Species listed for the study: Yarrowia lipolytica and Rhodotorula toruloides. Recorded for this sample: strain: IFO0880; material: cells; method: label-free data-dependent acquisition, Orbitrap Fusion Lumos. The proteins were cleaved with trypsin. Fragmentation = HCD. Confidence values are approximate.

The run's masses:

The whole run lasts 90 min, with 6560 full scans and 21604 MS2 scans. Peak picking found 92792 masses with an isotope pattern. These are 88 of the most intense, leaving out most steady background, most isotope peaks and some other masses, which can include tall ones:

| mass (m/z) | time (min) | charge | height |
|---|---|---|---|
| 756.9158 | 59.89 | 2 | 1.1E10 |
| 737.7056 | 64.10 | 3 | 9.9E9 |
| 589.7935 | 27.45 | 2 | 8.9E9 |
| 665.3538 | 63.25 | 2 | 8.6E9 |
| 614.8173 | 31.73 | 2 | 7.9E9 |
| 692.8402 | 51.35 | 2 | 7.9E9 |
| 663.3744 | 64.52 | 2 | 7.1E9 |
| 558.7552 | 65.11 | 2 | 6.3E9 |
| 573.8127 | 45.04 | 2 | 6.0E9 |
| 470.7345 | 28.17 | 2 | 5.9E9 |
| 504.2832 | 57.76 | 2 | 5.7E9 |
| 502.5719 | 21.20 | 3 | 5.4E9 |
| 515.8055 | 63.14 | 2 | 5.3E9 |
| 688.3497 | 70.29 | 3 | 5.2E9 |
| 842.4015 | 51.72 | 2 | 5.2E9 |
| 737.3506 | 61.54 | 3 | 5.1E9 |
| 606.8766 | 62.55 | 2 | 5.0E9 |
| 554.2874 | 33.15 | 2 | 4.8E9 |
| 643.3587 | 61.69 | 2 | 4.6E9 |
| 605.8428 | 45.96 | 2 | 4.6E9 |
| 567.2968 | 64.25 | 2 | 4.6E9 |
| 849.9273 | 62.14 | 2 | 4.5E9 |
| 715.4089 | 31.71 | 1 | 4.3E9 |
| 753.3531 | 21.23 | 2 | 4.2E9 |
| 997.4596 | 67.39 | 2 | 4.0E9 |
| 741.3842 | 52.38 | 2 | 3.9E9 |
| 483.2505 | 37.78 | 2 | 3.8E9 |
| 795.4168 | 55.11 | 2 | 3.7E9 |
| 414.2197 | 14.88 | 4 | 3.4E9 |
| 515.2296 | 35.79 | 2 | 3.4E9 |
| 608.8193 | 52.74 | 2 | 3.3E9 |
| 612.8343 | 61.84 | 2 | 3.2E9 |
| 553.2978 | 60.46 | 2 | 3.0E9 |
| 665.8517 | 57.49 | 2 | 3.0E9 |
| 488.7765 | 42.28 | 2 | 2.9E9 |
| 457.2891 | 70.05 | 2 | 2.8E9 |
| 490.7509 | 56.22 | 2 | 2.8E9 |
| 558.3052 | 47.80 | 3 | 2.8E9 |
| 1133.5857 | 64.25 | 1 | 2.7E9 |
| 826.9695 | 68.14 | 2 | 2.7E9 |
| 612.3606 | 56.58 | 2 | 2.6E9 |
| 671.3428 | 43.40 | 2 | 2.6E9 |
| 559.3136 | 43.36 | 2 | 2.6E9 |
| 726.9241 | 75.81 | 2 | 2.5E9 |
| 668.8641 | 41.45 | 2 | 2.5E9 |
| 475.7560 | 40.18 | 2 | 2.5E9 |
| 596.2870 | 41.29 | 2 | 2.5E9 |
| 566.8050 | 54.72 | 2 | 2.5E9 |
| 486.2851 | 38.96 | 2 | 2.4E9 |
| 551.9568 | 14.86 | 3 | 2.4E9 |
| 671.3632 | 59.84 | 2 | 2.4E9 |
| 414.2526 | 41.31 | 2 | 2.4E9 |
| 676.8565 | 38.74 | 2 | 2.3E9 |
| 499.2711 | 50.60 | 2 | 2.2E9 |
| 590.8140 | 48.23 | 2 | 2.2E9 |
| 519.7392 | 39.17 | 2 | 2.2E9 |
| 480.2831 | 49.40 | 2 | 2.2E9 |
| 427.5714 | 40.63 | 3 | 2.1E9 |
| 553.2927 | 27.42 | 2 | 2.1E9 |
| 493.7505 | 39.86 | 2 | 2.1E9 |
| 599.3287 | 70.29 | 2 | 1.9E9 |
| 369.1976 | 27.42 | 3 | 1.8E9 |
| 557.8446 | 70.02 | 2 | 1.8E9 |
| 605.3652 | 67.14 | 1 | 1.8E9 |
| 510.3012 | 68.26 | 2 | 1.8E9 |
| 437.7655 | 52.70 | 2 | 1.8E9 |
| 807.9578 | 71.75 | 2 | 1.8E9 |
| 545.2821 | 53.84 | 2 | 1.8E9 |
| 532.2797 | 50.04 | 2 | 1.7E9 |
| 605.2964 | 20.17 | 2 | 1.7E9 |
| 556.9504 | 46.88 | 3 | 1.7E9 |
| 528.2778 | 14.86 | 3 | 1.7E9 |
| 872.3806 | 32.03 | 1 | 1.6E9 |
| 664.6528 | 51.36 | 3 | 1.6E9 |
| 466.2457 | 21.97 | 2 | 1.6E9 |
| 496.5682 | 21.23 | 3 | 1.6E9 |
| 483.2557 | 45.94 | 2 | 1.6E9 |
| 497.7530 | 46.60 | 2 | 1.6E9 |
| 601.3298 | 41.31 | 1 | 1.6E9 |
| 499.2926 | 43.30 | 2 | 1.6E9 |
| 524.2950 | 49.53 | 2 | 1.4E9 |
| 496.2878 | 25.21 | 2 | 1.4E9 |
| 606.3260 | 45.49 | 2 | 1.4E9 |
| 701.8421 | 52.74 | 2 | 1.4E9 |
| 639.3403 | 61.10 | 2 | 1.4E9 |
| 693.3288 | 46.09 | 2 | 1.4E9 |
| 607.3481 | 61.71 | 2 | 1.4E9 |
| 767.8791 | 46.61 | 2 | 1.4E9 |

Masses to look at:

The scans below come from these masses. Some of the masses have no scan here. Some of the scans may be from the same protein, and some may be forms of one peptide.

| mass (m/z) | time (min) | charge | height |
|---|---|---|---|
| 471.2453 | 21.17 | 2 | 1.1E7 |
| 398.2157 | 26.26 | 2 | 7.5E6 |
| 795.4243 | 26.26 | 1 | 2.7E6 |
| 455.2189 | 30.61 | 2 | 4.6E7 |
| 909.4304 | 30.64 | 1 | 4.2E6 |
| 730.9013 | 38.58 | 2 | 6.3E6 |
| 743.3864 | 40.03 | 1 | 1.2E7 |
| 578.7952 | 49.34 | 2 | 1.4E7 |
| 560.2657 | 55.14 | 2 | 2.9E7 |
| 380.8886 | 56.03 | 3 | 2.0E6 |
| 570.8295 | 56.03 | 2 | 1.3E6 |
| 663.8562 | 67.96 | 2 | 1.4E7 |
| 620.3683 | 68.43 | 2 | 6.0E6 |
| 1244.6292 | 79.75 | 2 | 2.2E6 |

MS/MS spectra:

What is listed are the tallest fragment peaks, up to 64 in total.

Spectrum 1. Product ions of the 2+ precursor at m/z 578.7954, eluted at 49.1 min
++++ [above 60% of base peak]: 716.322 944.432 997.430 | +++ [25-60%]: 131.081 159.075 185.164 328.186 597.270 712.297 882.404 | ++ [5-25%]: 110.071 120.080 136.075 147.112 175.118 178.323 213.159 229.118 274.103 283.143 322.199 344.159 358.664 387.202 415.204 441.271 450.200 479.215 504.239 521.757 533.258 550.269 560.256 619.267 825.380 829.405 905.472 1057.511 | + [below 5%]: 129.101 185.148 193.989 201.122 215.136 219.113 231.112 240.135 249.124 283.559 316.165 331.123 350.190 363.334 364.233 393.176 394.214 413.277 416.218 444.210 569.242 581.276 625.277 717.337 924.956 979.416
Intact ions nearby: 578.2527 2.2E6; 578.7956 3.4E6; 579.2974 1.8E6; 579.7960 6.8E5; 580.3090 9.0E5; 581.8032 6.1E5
Best candidate: VLDLPDEAER
How sure: almost certain, 99%
Other possibilities: nothing close
Protein: Condensin complex subunit 1 (FGENESH: predicted gene_18.102, A0A0K3CST1)
Explained peaks:
175.118,y(1)
185.164,a(2)
201.122,LD-CO internal
213.159,b(2)
229.118,LD internal
328.186,b(3)
358.664,y(6)++
413.277,a(4)
415.204,y(7)++
441.271,b(4)
504.239,y(4)
619.267,y(5)
716.322,y(6)
829.405,y(7)
944.432,y(8)
1057.511,y(9)

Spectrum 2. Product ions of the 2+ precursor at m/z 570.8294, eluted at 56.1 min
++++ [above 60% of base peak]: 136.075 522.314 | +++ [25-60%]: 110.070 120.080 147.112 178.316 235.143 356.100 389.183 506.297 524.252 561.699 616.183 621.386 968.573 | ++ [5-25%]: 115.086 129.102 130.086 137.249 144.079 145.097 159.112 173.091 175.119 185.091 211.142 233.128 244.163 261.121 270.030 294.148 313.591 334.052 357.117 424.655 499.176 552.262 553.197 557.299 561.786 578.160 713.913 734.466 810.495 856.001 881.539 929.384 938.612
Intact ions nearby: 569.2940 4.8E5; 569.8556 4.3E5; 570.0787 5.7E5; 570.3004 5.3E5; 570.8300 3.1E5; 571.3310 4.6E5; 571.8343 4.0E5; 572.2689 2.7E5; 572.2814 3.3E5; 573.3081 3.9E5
Best candidate: TASFLVPHLR
How sure: almost certain, 99%
Other possibilities: nothing close
Protein: Uncharacterized protein (FGENESH: predicted gene_10.252, A0A0K3CIR1)
Explained peaks:
110.070,Imm-H
120.080,Imm-F
145.097,a(2)
173.091,b(2)
175.119,y(1)
389.183,b(4)-H2O
522.314,y(4)
621.386,y(5)
734.466,y(6)
881.539,y(7)
968.573,y(8)

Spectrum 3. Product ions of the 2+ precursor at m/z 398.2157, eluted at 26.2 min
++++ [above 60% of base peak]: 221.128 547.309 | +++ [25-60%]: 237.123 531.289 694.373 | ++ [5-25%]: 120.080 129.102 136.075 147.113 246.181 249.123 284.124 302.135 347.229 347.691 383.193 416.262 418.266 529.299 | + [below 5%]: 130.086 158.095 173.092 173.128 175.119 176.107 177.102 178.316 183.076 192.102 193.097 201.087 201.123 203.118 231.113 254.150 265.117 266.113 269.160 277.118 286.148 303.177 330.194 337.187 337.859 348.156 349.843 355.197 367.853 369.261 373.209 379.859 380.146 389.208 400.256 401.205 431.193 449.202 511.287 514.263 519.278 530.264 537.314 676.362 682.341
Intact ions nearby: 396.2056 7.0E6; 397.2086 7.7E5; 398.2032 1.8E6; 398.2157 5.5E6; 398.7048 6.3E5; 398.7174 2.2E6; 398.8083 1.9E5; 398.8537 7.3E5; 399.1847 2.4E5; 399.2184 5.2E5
Best candidate: TFEATVK
How sure: almost certain, 99%
Other possibilities: nothing close
Protein: BY PROTMAP: gi|472581710|gb|EMS19433.1| 2-deoxyglucose-6-phosphatase [Rhodosporidium toruloides NP11] gi|647398326|emb|CDR42130.1| RHTO0S06e10154g1_1 [Rhodosporidium toruloides] (FGENESH: predicted gene_3.586, A0A0K3C990)
Explained peaks:
120.080,Imm-F
129.102,y(1)-H2O
130.086,y(1)-NH3
147.113,y(1)
173.092,AT internal
183.076,EA-H2O internal
201.087,EA internal
201.123,y(4)-NH3++
221.128,a(2)
231.113,b(2)-H2O
246.181,y(2)
249.123,b(2)
277.118,FE internal
284.124,EAT-H2O internal
302.135,EAT internal
347.229,y(3)
347.691,y(6)++
348.156,FEA internal
389.208,precursor-H2O++
400.256,y(4)-H2O
401.205,EATV internal
418.266,y(4)
431.193,b(4)-H2O
449.202,b(4)
529.299,y(5)-H2O
547.309,y(5)
676.362,y(6)-H2O
694.373,y(6)

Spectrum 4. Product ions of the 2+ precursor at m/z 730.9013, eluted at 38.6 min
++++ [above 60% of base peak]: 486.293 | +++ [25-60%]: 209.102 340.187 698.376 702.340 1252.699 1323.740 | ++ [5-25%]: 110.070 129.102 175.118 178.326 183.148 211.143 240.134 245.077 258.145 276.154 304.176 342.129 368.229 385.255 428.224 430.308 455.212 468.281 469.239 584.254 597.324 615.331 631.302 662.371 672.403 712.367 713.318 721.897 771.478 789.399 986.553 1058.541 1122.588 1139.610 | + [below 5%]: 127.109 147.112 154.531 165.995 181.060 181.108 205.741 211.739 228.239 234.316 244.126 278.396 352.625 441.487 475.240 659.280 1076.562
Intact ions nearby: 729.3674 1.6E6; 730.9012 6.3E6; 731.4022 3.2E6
Best candidate: HAIH(ox)SGAVSVTPIR
How sure: highly likely, 90%
Other possibilities: nothing close
Protein: BY PROTMAP: gi|647396625|emb|CDR39064.1| RHTO0S04e00474g1_1 [Rhodosporidium toruloides] (FGENESH: predicted gene_9.336, A0A0K3CHD3)
Explained peaks:
110.070,Imm-H
175.118,y(1)
181.108,a(2)
209.102,b(2)
240.134,AVS-H2O internal
258.145,AVS internal
304.176,b(3)-H2O
368.229,y(3)-NH3
385.255,y(3)
475.240,b(4)
662.371,y(13)++
672.403,y(6)
721.897,precursor-H2O++
771.478,y(7)
789.399,b(8)
986.553,y(10)
1058.541,b(11)-H2O
1122.588,y(11)-NH3
1139.610,y(11)
1252.699,y(12)
1323.740,y(13)

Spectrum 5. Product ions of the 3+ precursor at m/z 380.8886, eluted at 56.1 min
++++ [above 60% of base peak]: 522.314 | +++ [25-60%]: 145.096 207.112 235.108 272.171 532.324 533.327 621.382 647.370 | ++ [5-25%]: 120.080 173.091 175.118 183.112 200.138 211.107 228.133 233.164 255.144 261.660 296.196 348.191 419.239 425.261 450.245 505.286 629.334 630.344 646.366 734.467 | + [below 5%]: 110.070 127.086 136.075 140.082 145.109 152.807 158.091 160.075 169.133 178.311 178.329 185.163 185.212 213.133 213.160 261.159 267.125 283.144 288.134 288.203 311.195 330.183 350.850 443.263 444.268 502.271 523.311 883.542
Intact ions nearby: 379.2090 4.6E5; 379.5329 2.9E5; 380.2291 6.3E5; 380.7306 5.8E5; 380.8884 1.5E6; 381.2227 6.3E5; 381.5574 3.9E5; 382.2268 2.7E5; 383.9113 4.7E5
Same neutral mass as scan 2, at another charge and at about the same time. Shared peaks include scan 2's b(2), y(1), y(4), y(5) and y(6).
Best candidate: TASFLVPHLR
How sure: almost certain, 99%
Other possibilities: nothing close
Protein: Uncharacterized protein (FGENESH: predicted gene_10.252, A0A0K3CIR1)
Explained peaks:
110.070,Imm-H
120.080,Imm-F
145.096,a(2)
158.091,y(1)-NH3
173.091,b(2)
175.118,y(1)
185.163,LV-CO internal
207.112,SF-CO internal
213.133,y(3)++
213.160,LV internal
233.164,FL-CO internal
235.108,SF internal
261.159,FL internal
261.660,y(4)++
288.203,y(2)
311.195,y(5)++
330.183,SFL-H2O internal
348.191,SFL internal
425.261,y(3)
505.286,y(4)-NH3
522.314,y(4)
621.382,y(5)
734.467,y(6)

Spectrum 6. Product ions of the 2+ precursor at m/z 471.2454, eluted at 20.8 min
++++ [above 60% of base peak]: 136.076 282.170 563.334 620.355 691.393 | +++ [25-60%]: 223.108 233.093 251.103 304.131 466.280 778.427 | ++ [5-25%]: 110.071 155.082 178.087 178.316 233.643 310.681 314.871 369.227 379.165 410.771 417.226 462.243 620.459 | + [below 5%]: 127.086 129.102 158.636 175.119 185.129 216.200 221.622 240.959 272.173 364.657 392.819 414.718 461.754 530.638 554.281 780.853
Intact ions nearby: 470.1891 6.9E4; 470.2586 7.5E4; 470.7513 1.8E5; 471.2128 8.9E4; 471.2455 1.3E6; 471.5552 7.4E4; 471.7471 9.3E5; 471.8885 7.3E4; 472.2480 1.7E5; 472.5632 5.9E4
Best candidate: YSAGPPPPR
How sure: almost certain, 99%
Other possibilities: nothing close
Protein: BY PROTMAP: gi|472588468|gb|EMS25940.1| poly(RC)-binding protein 2/3/4 [Rhodosporidium toruloides NP11] gi|647396260|emb|CDR38284.1| RHTO0S03e07580g1_1 [Rhodosporidium toruloides] (FGENESH: predicted gene_1.556, A0A0K3C869)
Explained peaks:
127.086,GP-CO internal
136.076,Imm-Y
155.082,GP internal
175.119,y(1)
223.108,a(2)
233.093,b(2)-H2O
233.643,y(4)++
251.103,b(2)
272.173,y(2)
282.170,y(5)++
304.131,b(3)-H2O
310.681,y(6)++
369.227,y(3)
379.165,b(4)
462.243,precursor-H2O++
466.280,y(4)
563.334,y(5)
620.355,y(6)
691.393,y(7)
778.427,y(8)

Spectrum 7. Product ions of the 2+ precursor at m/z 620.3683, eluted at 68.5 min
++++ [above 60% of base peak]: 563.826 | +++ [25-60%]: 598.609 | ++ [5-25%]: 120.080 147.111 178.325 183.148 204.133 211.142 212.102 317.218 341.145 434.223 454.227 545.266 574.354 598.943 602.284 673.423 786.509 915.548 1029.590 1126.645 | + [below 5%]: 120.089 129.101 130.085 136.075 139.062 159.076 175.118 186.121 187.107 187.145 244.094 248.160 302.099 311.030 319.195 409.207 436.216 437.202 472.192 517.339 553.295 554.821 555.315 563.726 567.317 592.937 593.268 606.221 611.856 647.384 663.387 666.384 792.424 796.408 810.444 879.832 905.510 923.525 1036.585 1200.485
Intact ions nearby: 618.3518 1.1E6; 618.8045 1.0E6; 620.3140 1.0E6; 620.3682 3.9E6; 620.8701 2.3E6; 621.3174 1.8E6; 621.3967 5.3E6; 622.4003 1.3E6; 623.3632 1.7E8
Best candidate: IPNELVGSIIGK
How sure: almost certain, 99%
Other possibilities: nothing close
Protein: BY PROTMAP: gi|472588468|gb|EMS25940.1| poly(RC)-binding protein 2/3/4 [Rhodosporidium toruloides NP11] gi|647396260|emb|CDR38284.1| RHTO0S03e07580g1_1 [Rhodosporidium toruloides] (FGENESH: predicted gene_1.556, A0A0K3C869)
Explained peaks:
129.101,y(1)-H2O
130.085,y(1)-NH3
147.111,y(1)
183.148,a(2)
186.121,y(2)-H2O
187.107,y(2)-NH3
204.133,y(2)
211.142,b(2)
212.102,PN internal
244.094,NE internal
317.218,y(3)
341.145,PNE internal
436.216,b(4)-H2O
437.202,b(4)-NH3
454.227,b(4)
517.339,y(5)
553.295,PNELV internal
554.821,y(11)-H2O++
555.315,y(11)-NH3++
563.826,y(11)++
567.317,b(5)
574.354,y(6)
611.856,precursor-NH3++
666.384,b(6)
673.423,y(7)
786.509,y(8)
792.424,b(8)-H2O
810.444,b(8)
905.510,b(9)-H2O
915.548,y(9)
923.525,b(9)
1029.590,y(10)
1036.585,b(10)
1126.645,y(11)

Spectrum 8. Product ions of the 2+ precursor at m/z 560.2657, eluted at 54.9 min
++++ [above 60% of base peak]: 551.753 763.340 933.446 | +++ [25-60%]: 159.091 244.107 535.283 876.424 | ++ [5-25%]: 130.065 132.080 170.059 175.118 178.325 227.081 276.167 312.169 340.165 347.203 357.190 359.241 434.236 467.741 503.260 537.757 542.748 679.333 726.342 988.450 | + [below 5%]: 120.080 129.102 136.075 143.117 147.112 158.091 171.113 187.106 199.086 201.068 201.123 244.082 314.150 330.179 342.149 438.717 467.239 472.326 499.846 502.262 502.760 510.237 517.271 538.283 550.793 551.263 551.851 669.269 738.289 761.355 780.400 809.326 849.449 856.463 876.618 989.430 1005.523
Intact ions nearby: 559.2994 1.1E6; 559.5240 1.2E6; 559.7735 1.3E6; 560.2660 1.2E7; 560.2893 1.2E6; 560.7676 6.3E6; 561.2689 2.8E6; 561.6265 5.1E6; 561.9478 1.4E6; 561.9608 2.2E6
Best candidate: WGIC(nem)TSATR
How sure: almost certain, 99%
Other possibilities: nothing close
Protein: BY PROTMAP: gi|472581710|gb|EMS19433.1| 2-deoxyglucose-6-phosphatase [Rhodosporidium toruloides NP11] gi|647398326|emb|CDR42130.1| RHTO0S06e10154g1_1 [Rhodosporidium toruloides] (FGENESH: predicted gene_3.586, A0A0K3C990)
Explained peaks:
143.117,GI-CO internal
158.091,y(1)-NH3
159.091,Imm-W
171.113,GI internal
175.118,y(1)
244.107,b(2)
276.167,y(2)
330.179,y(3)-NH3
342.149,IC(nem) internal
347.203,y(3)
357.190,b(3)
434.236,y(4)
438.717,y(7)++
517.271,y(5)-H2O
535.283,y(5)
551.263,precursor-H2O++
551.753,precursor-NH3++
763.340,y(6)
876.424,y(7)
933.446,y(8)

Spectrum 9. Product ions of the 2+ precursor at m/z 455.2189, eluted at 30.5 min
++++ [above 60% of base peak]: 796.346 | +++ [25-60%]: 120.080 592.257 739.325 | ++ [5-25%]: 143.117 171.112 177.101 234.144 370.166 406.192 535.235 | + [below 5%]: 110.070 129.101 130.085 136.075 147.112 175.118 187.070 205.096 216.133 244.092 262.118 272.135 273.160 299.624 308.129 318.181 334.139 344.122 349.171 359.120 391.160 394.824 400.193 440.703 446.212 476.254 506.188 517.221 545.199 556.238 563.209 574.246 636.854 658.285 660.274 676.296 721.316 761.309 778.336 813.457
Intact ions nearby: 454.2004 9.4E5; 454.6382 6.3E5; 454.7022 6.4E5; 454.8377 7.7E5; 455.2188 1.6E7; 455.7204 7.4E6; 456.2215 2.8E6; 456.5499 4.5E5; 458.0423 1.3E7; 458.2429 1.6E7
Best candidate: LGFGEGDSK
How sure: almost certain, 99%
Other possibilities: nothing close
Protein: BY PROTMAP: gi|647396625|emb|CDR39064.1| RHTO0S04e00474g1_1 [Rhodosporidium toruloides] (FGENESH: predicted gene_9.336, A0A0K3CHD3)
Explained peaks:
120.080,Imm-F
129.101,y(1)-H2O
130.085,y(1)-NH3
143.117,a(2)
147.112,y(1)
171.112,b(2)
177.101,GF-CO internal
187.070,GE internal
205.096,GF internal
216.133,y(2)-H2O
234.144,y(2)
244.092,GEG internal
262.118,GFG internal
318.181,b(3)
334.139,FGE internal
349.171,y(3)
359.120,GEGD internal
370.166,y(7)++
391.160,GFGE internal
406.192,y(4)
446.212,precursor-H2O++
517.221,y(5)-H2O
535.235,y(5)
574.246,y(6)-H2O
592.257,y(6)
658.285,b(7)-H2O
676.296,b(7)
721.316,y(7)-H2O
739.325,y(7)
778.336,y(8)-H2O
796.346,y(8)

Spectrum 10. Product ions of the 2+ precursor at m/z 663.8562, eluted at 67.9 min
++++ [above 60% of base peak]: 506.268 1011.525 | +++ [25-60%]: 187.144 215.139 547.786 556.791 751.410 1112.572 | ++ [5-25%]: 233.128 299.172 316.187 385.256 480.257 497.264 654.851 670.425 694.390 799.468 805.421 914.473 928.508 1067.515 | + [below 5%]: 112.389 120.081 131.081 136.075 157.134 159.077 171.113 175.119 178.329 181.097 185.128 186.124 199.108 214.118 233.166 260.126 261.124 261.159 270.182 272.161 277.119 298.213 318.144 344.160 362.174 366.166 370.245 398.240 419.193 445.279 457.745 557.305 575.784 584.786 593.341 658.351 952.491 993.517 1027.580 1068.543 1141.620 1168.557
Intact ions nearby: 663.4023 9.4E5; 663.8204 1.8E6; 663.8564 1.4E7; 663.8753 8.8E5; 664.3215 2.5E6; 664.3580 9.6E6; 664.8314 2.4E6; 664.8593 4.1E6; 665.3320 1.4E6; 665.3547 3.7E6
Best candidate: TLTPYGTLSAFR
How sure: almost certain, 99%
Other possibilities: nothing close
Protein: YL1 nuclear protein-domain containing protein (FGENESH: predicted gene_12.40, A0A0K3CK03)
Explained peaks:
120.081,Imm-F
131.081,GT-CO internal
136.075,Imm-Y
159.077,GT internal
171.113,TP-CO internal
175.119,y(1)
181.097,TP-H2O internal
187.144,a(2)
199.108,TP internal
215.139,b(2)
233.128,PY-CO internal
261.124,PY internal
272.161,GTL internal
316.187,b(3)
318.144,PYG internal
344.160,TPY-H2O internal
362.174,TPY internal
419.193,TPYG internal
457.745,y(8)++
480.257,y(4)
497.264,y(9)-H2O++
506.268,y(9)++
547.786,y(10)-H2O++
556.791,y(10)++
593.341,y(5)
654.851,precursor-H2O++
694.390,y(6)
751.410,y(7)
914.473,y(8)
993.517,y(9)-H2O
1011.525,y(9)
1112.572,y(10)

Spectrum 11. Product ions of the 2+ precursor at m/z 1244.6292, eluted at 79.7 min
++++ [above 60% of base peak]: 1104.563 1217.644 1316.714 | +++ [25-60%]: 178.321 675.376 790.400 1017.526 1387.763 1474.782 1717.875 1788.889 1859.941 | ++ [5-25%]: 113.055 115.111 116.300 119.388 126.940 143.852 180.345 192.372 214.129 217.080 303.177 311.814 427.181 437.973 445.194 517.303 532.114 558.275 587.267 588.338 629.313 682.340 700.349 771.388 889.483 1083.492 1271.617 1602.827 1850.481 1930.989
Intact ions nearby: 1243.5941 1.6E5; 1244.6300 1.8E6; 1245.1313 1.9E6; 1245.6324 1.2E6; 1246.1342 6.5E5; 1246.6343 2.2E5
Best candidate: SELDLAAADQSAVLSQVDSATLQR
How sure: almost certain, 99%
Other possibilities: nothing close
Protein: Condensin complex subunit 1 (FGENESH: predicted gene_18.102, A0A0K3CST1)
Explained peaks:
217.080,b(2)
303.177,y(2)
427.181,b(4)-H2O
445.194,b(4)
517.303,y(4)
558.275,b(5)
588.338,y(5)
629.313,b(6)
675.376,y(6)
682.340,b(7)-H2O
700.349,b(7)
771.388,b(8)
790.400,y(7)
889.483,y(8)
1017.526,y(9)
1083.492,b(11)-H2O
1104.563,y(10)
1217.644,y(11)
1271.617,b(13)
1316.714,y(12)
1387.763,y(13)
1474.782,y(14)
1602.827,y(15)
1717.875,y(16)
1788.889,y(17)
1859.941,y(18)
1930.989,y(19)

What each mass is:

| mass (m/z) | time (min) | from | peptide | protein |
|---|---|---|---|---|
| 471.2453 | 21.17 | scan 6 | YSAGPPPPR | BY PROTMAP: gi|472588468|gb|EMS25940.1| poly(RC)-binding protein 2/3/4 [Rhodosporidium toruloides NP11] gi|647396260|emb|CDR38284.1| RHTO0S03e07580g1_1 [Rhodosporidium toruloides] (A0A0K3C869) |
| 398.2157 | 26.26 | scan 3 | TFEATVK | BY PROTMAP: gi|472581710|gb|EMS19433.1| 2-deoxyglucose-6-phosphatase [Rhodosporidium toruloides NP11] gi|647398326|emb|CDR42130.1| RHTO0S06e10154g1_1 [Rhodosporidium toruloides] (A0A0K3C990) |
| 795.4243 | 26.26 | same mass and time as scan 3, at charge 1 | TFEATVK | BY PROTMAP: gi|472581710|gb|EMS19433.1| 2-deoxyglucose-6-phosphatase [Rhodosporidium toruloides NP11] gi|647398326|emb|CDR42130.1| RHTO0S06e10154g1_1 [Rhodosporidium toruloides] (A0A0K3C990) |
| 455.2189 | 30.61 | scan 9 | LGFGEGDSK | BY PROTMAP: gi|647396625|emb|CDR39064.1| RHTO0S04e00474g1_1 [Rhodosporidium toruloides] (A0A0K3CHD3) |
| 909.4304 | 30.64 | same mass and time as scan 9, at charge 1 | LGFGEGDSK | BY PROTMAP: gi|647396625|emb|CDR39064.1| RHTO0S04e00474g1_1 [Rhodosporidium toruloides] (A0A0K3CHD3) |
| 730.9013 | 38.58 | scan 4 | HAIH(ox)SGAVSVTPIR | BY PROTMAP: gi|647396625|emb|CDR39064.1| RHTO0S04e00474g1_1 [Rhodosporidium toruloides] (A0A0K3CHD3) |
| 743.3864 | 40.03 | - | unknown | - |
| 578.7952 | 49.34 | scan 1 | VLDLPDEAER | Condensin complex subunit 1 (A0A0K3CST1) |
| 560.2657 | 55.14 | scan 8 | WGIC(nem)TSATR | BY PROTMAP: gi|472581710|gb|EMS19433.1| 2-deoxyglucose-6-phosphatase [Rhodosporidium toruloides NP11] gi|647398326|emb|CDR42130.1| RHTO0S06e10154g1_1 [Rhodosporidium toruloides] (A0A0K3C990) |
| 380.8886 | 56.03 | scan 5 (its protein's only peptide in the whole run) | TASFLVPHLR | Uncharacterized protein (A0A0K3CIR1) (rests on one peptide) |
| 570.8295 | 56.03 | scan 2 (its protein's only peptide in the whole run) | TASFLVPHLR | Uncharacterized protein (A0A0K3CIR1) (rests on one peptide) |
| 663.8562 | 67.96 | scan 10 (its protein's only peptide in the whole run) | TLTPYGTLSAFR | YL1 nuclear protein-domain containing protein (A0A0K3CK03) (rests on one peptide) |
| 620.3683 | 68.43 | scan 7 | IPNELVGSIIGK | BY PROTMAP: gi|472588468|gb|EMS25940.1| poly(RC)-binding protein 2/3/4 [Rhodosporidium toruloides NP11] gi|647396260|emb|CDR38284.1| RHTO0S03e07580g1_1 [Rhodosporidium toruloides] (A0A0K3C869) |
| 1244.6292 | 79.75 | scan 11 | SELDLAAADQSAVLSQVDSATLQR | Condensin complex subunit 1 (A0A0K3CST1) |

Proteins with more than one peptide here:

- Scans 1 and 11: 2 peptides of Condensin complex subunit 1 (FGENESH: predicted gene_18.102, A0A0K3CST1). These scans cover residues 521-530 and 593-616 of its 1400 residues.
- Scans 3 and 8: 2 peptides of BY PROTMAP: gi|472581710|gb|EMS19433.1| 2-deoxyglucose-6-phosphatase [Rhodosporidium toruloides NP11] gi|647398326|emb|CDR42130.1| RHTO0S06e10154g1_1 [Rhodosporidium toruloides] (FGENESH: predicted gene_3.586, A0A0K3C990). These scans cover residues 120-128 and 220-226 of its 262 residues.
- Scans 4 and 9: 2 peptides of BY PROTMAP: gi|647396625|emb|CDR39064.1| RHTO0S04e00474g1_1 [Rhodosporidium toruloides] (FGENESH: predicted gene_9.336, A0A0K3CHD3). These scans cover residues 197-205 and 315-328 of its 349 residues.
- Scans 6 and 7: 2 peptides of BY PROTMAP: gi|472588468|gb|EMS25940.1| poly(RC)-binding protein 2/3/4 [Rhodosporidium toruloides NP11] gi|647396260|emb|CDR38284.1| RHTO0S03e07580g1_1 [Rhodosporidium toruloides] (FGENESH: predicted gene_1.556, A0A0K3C869). These scans cover residues 280-288 and 301-312 of its 379 residues.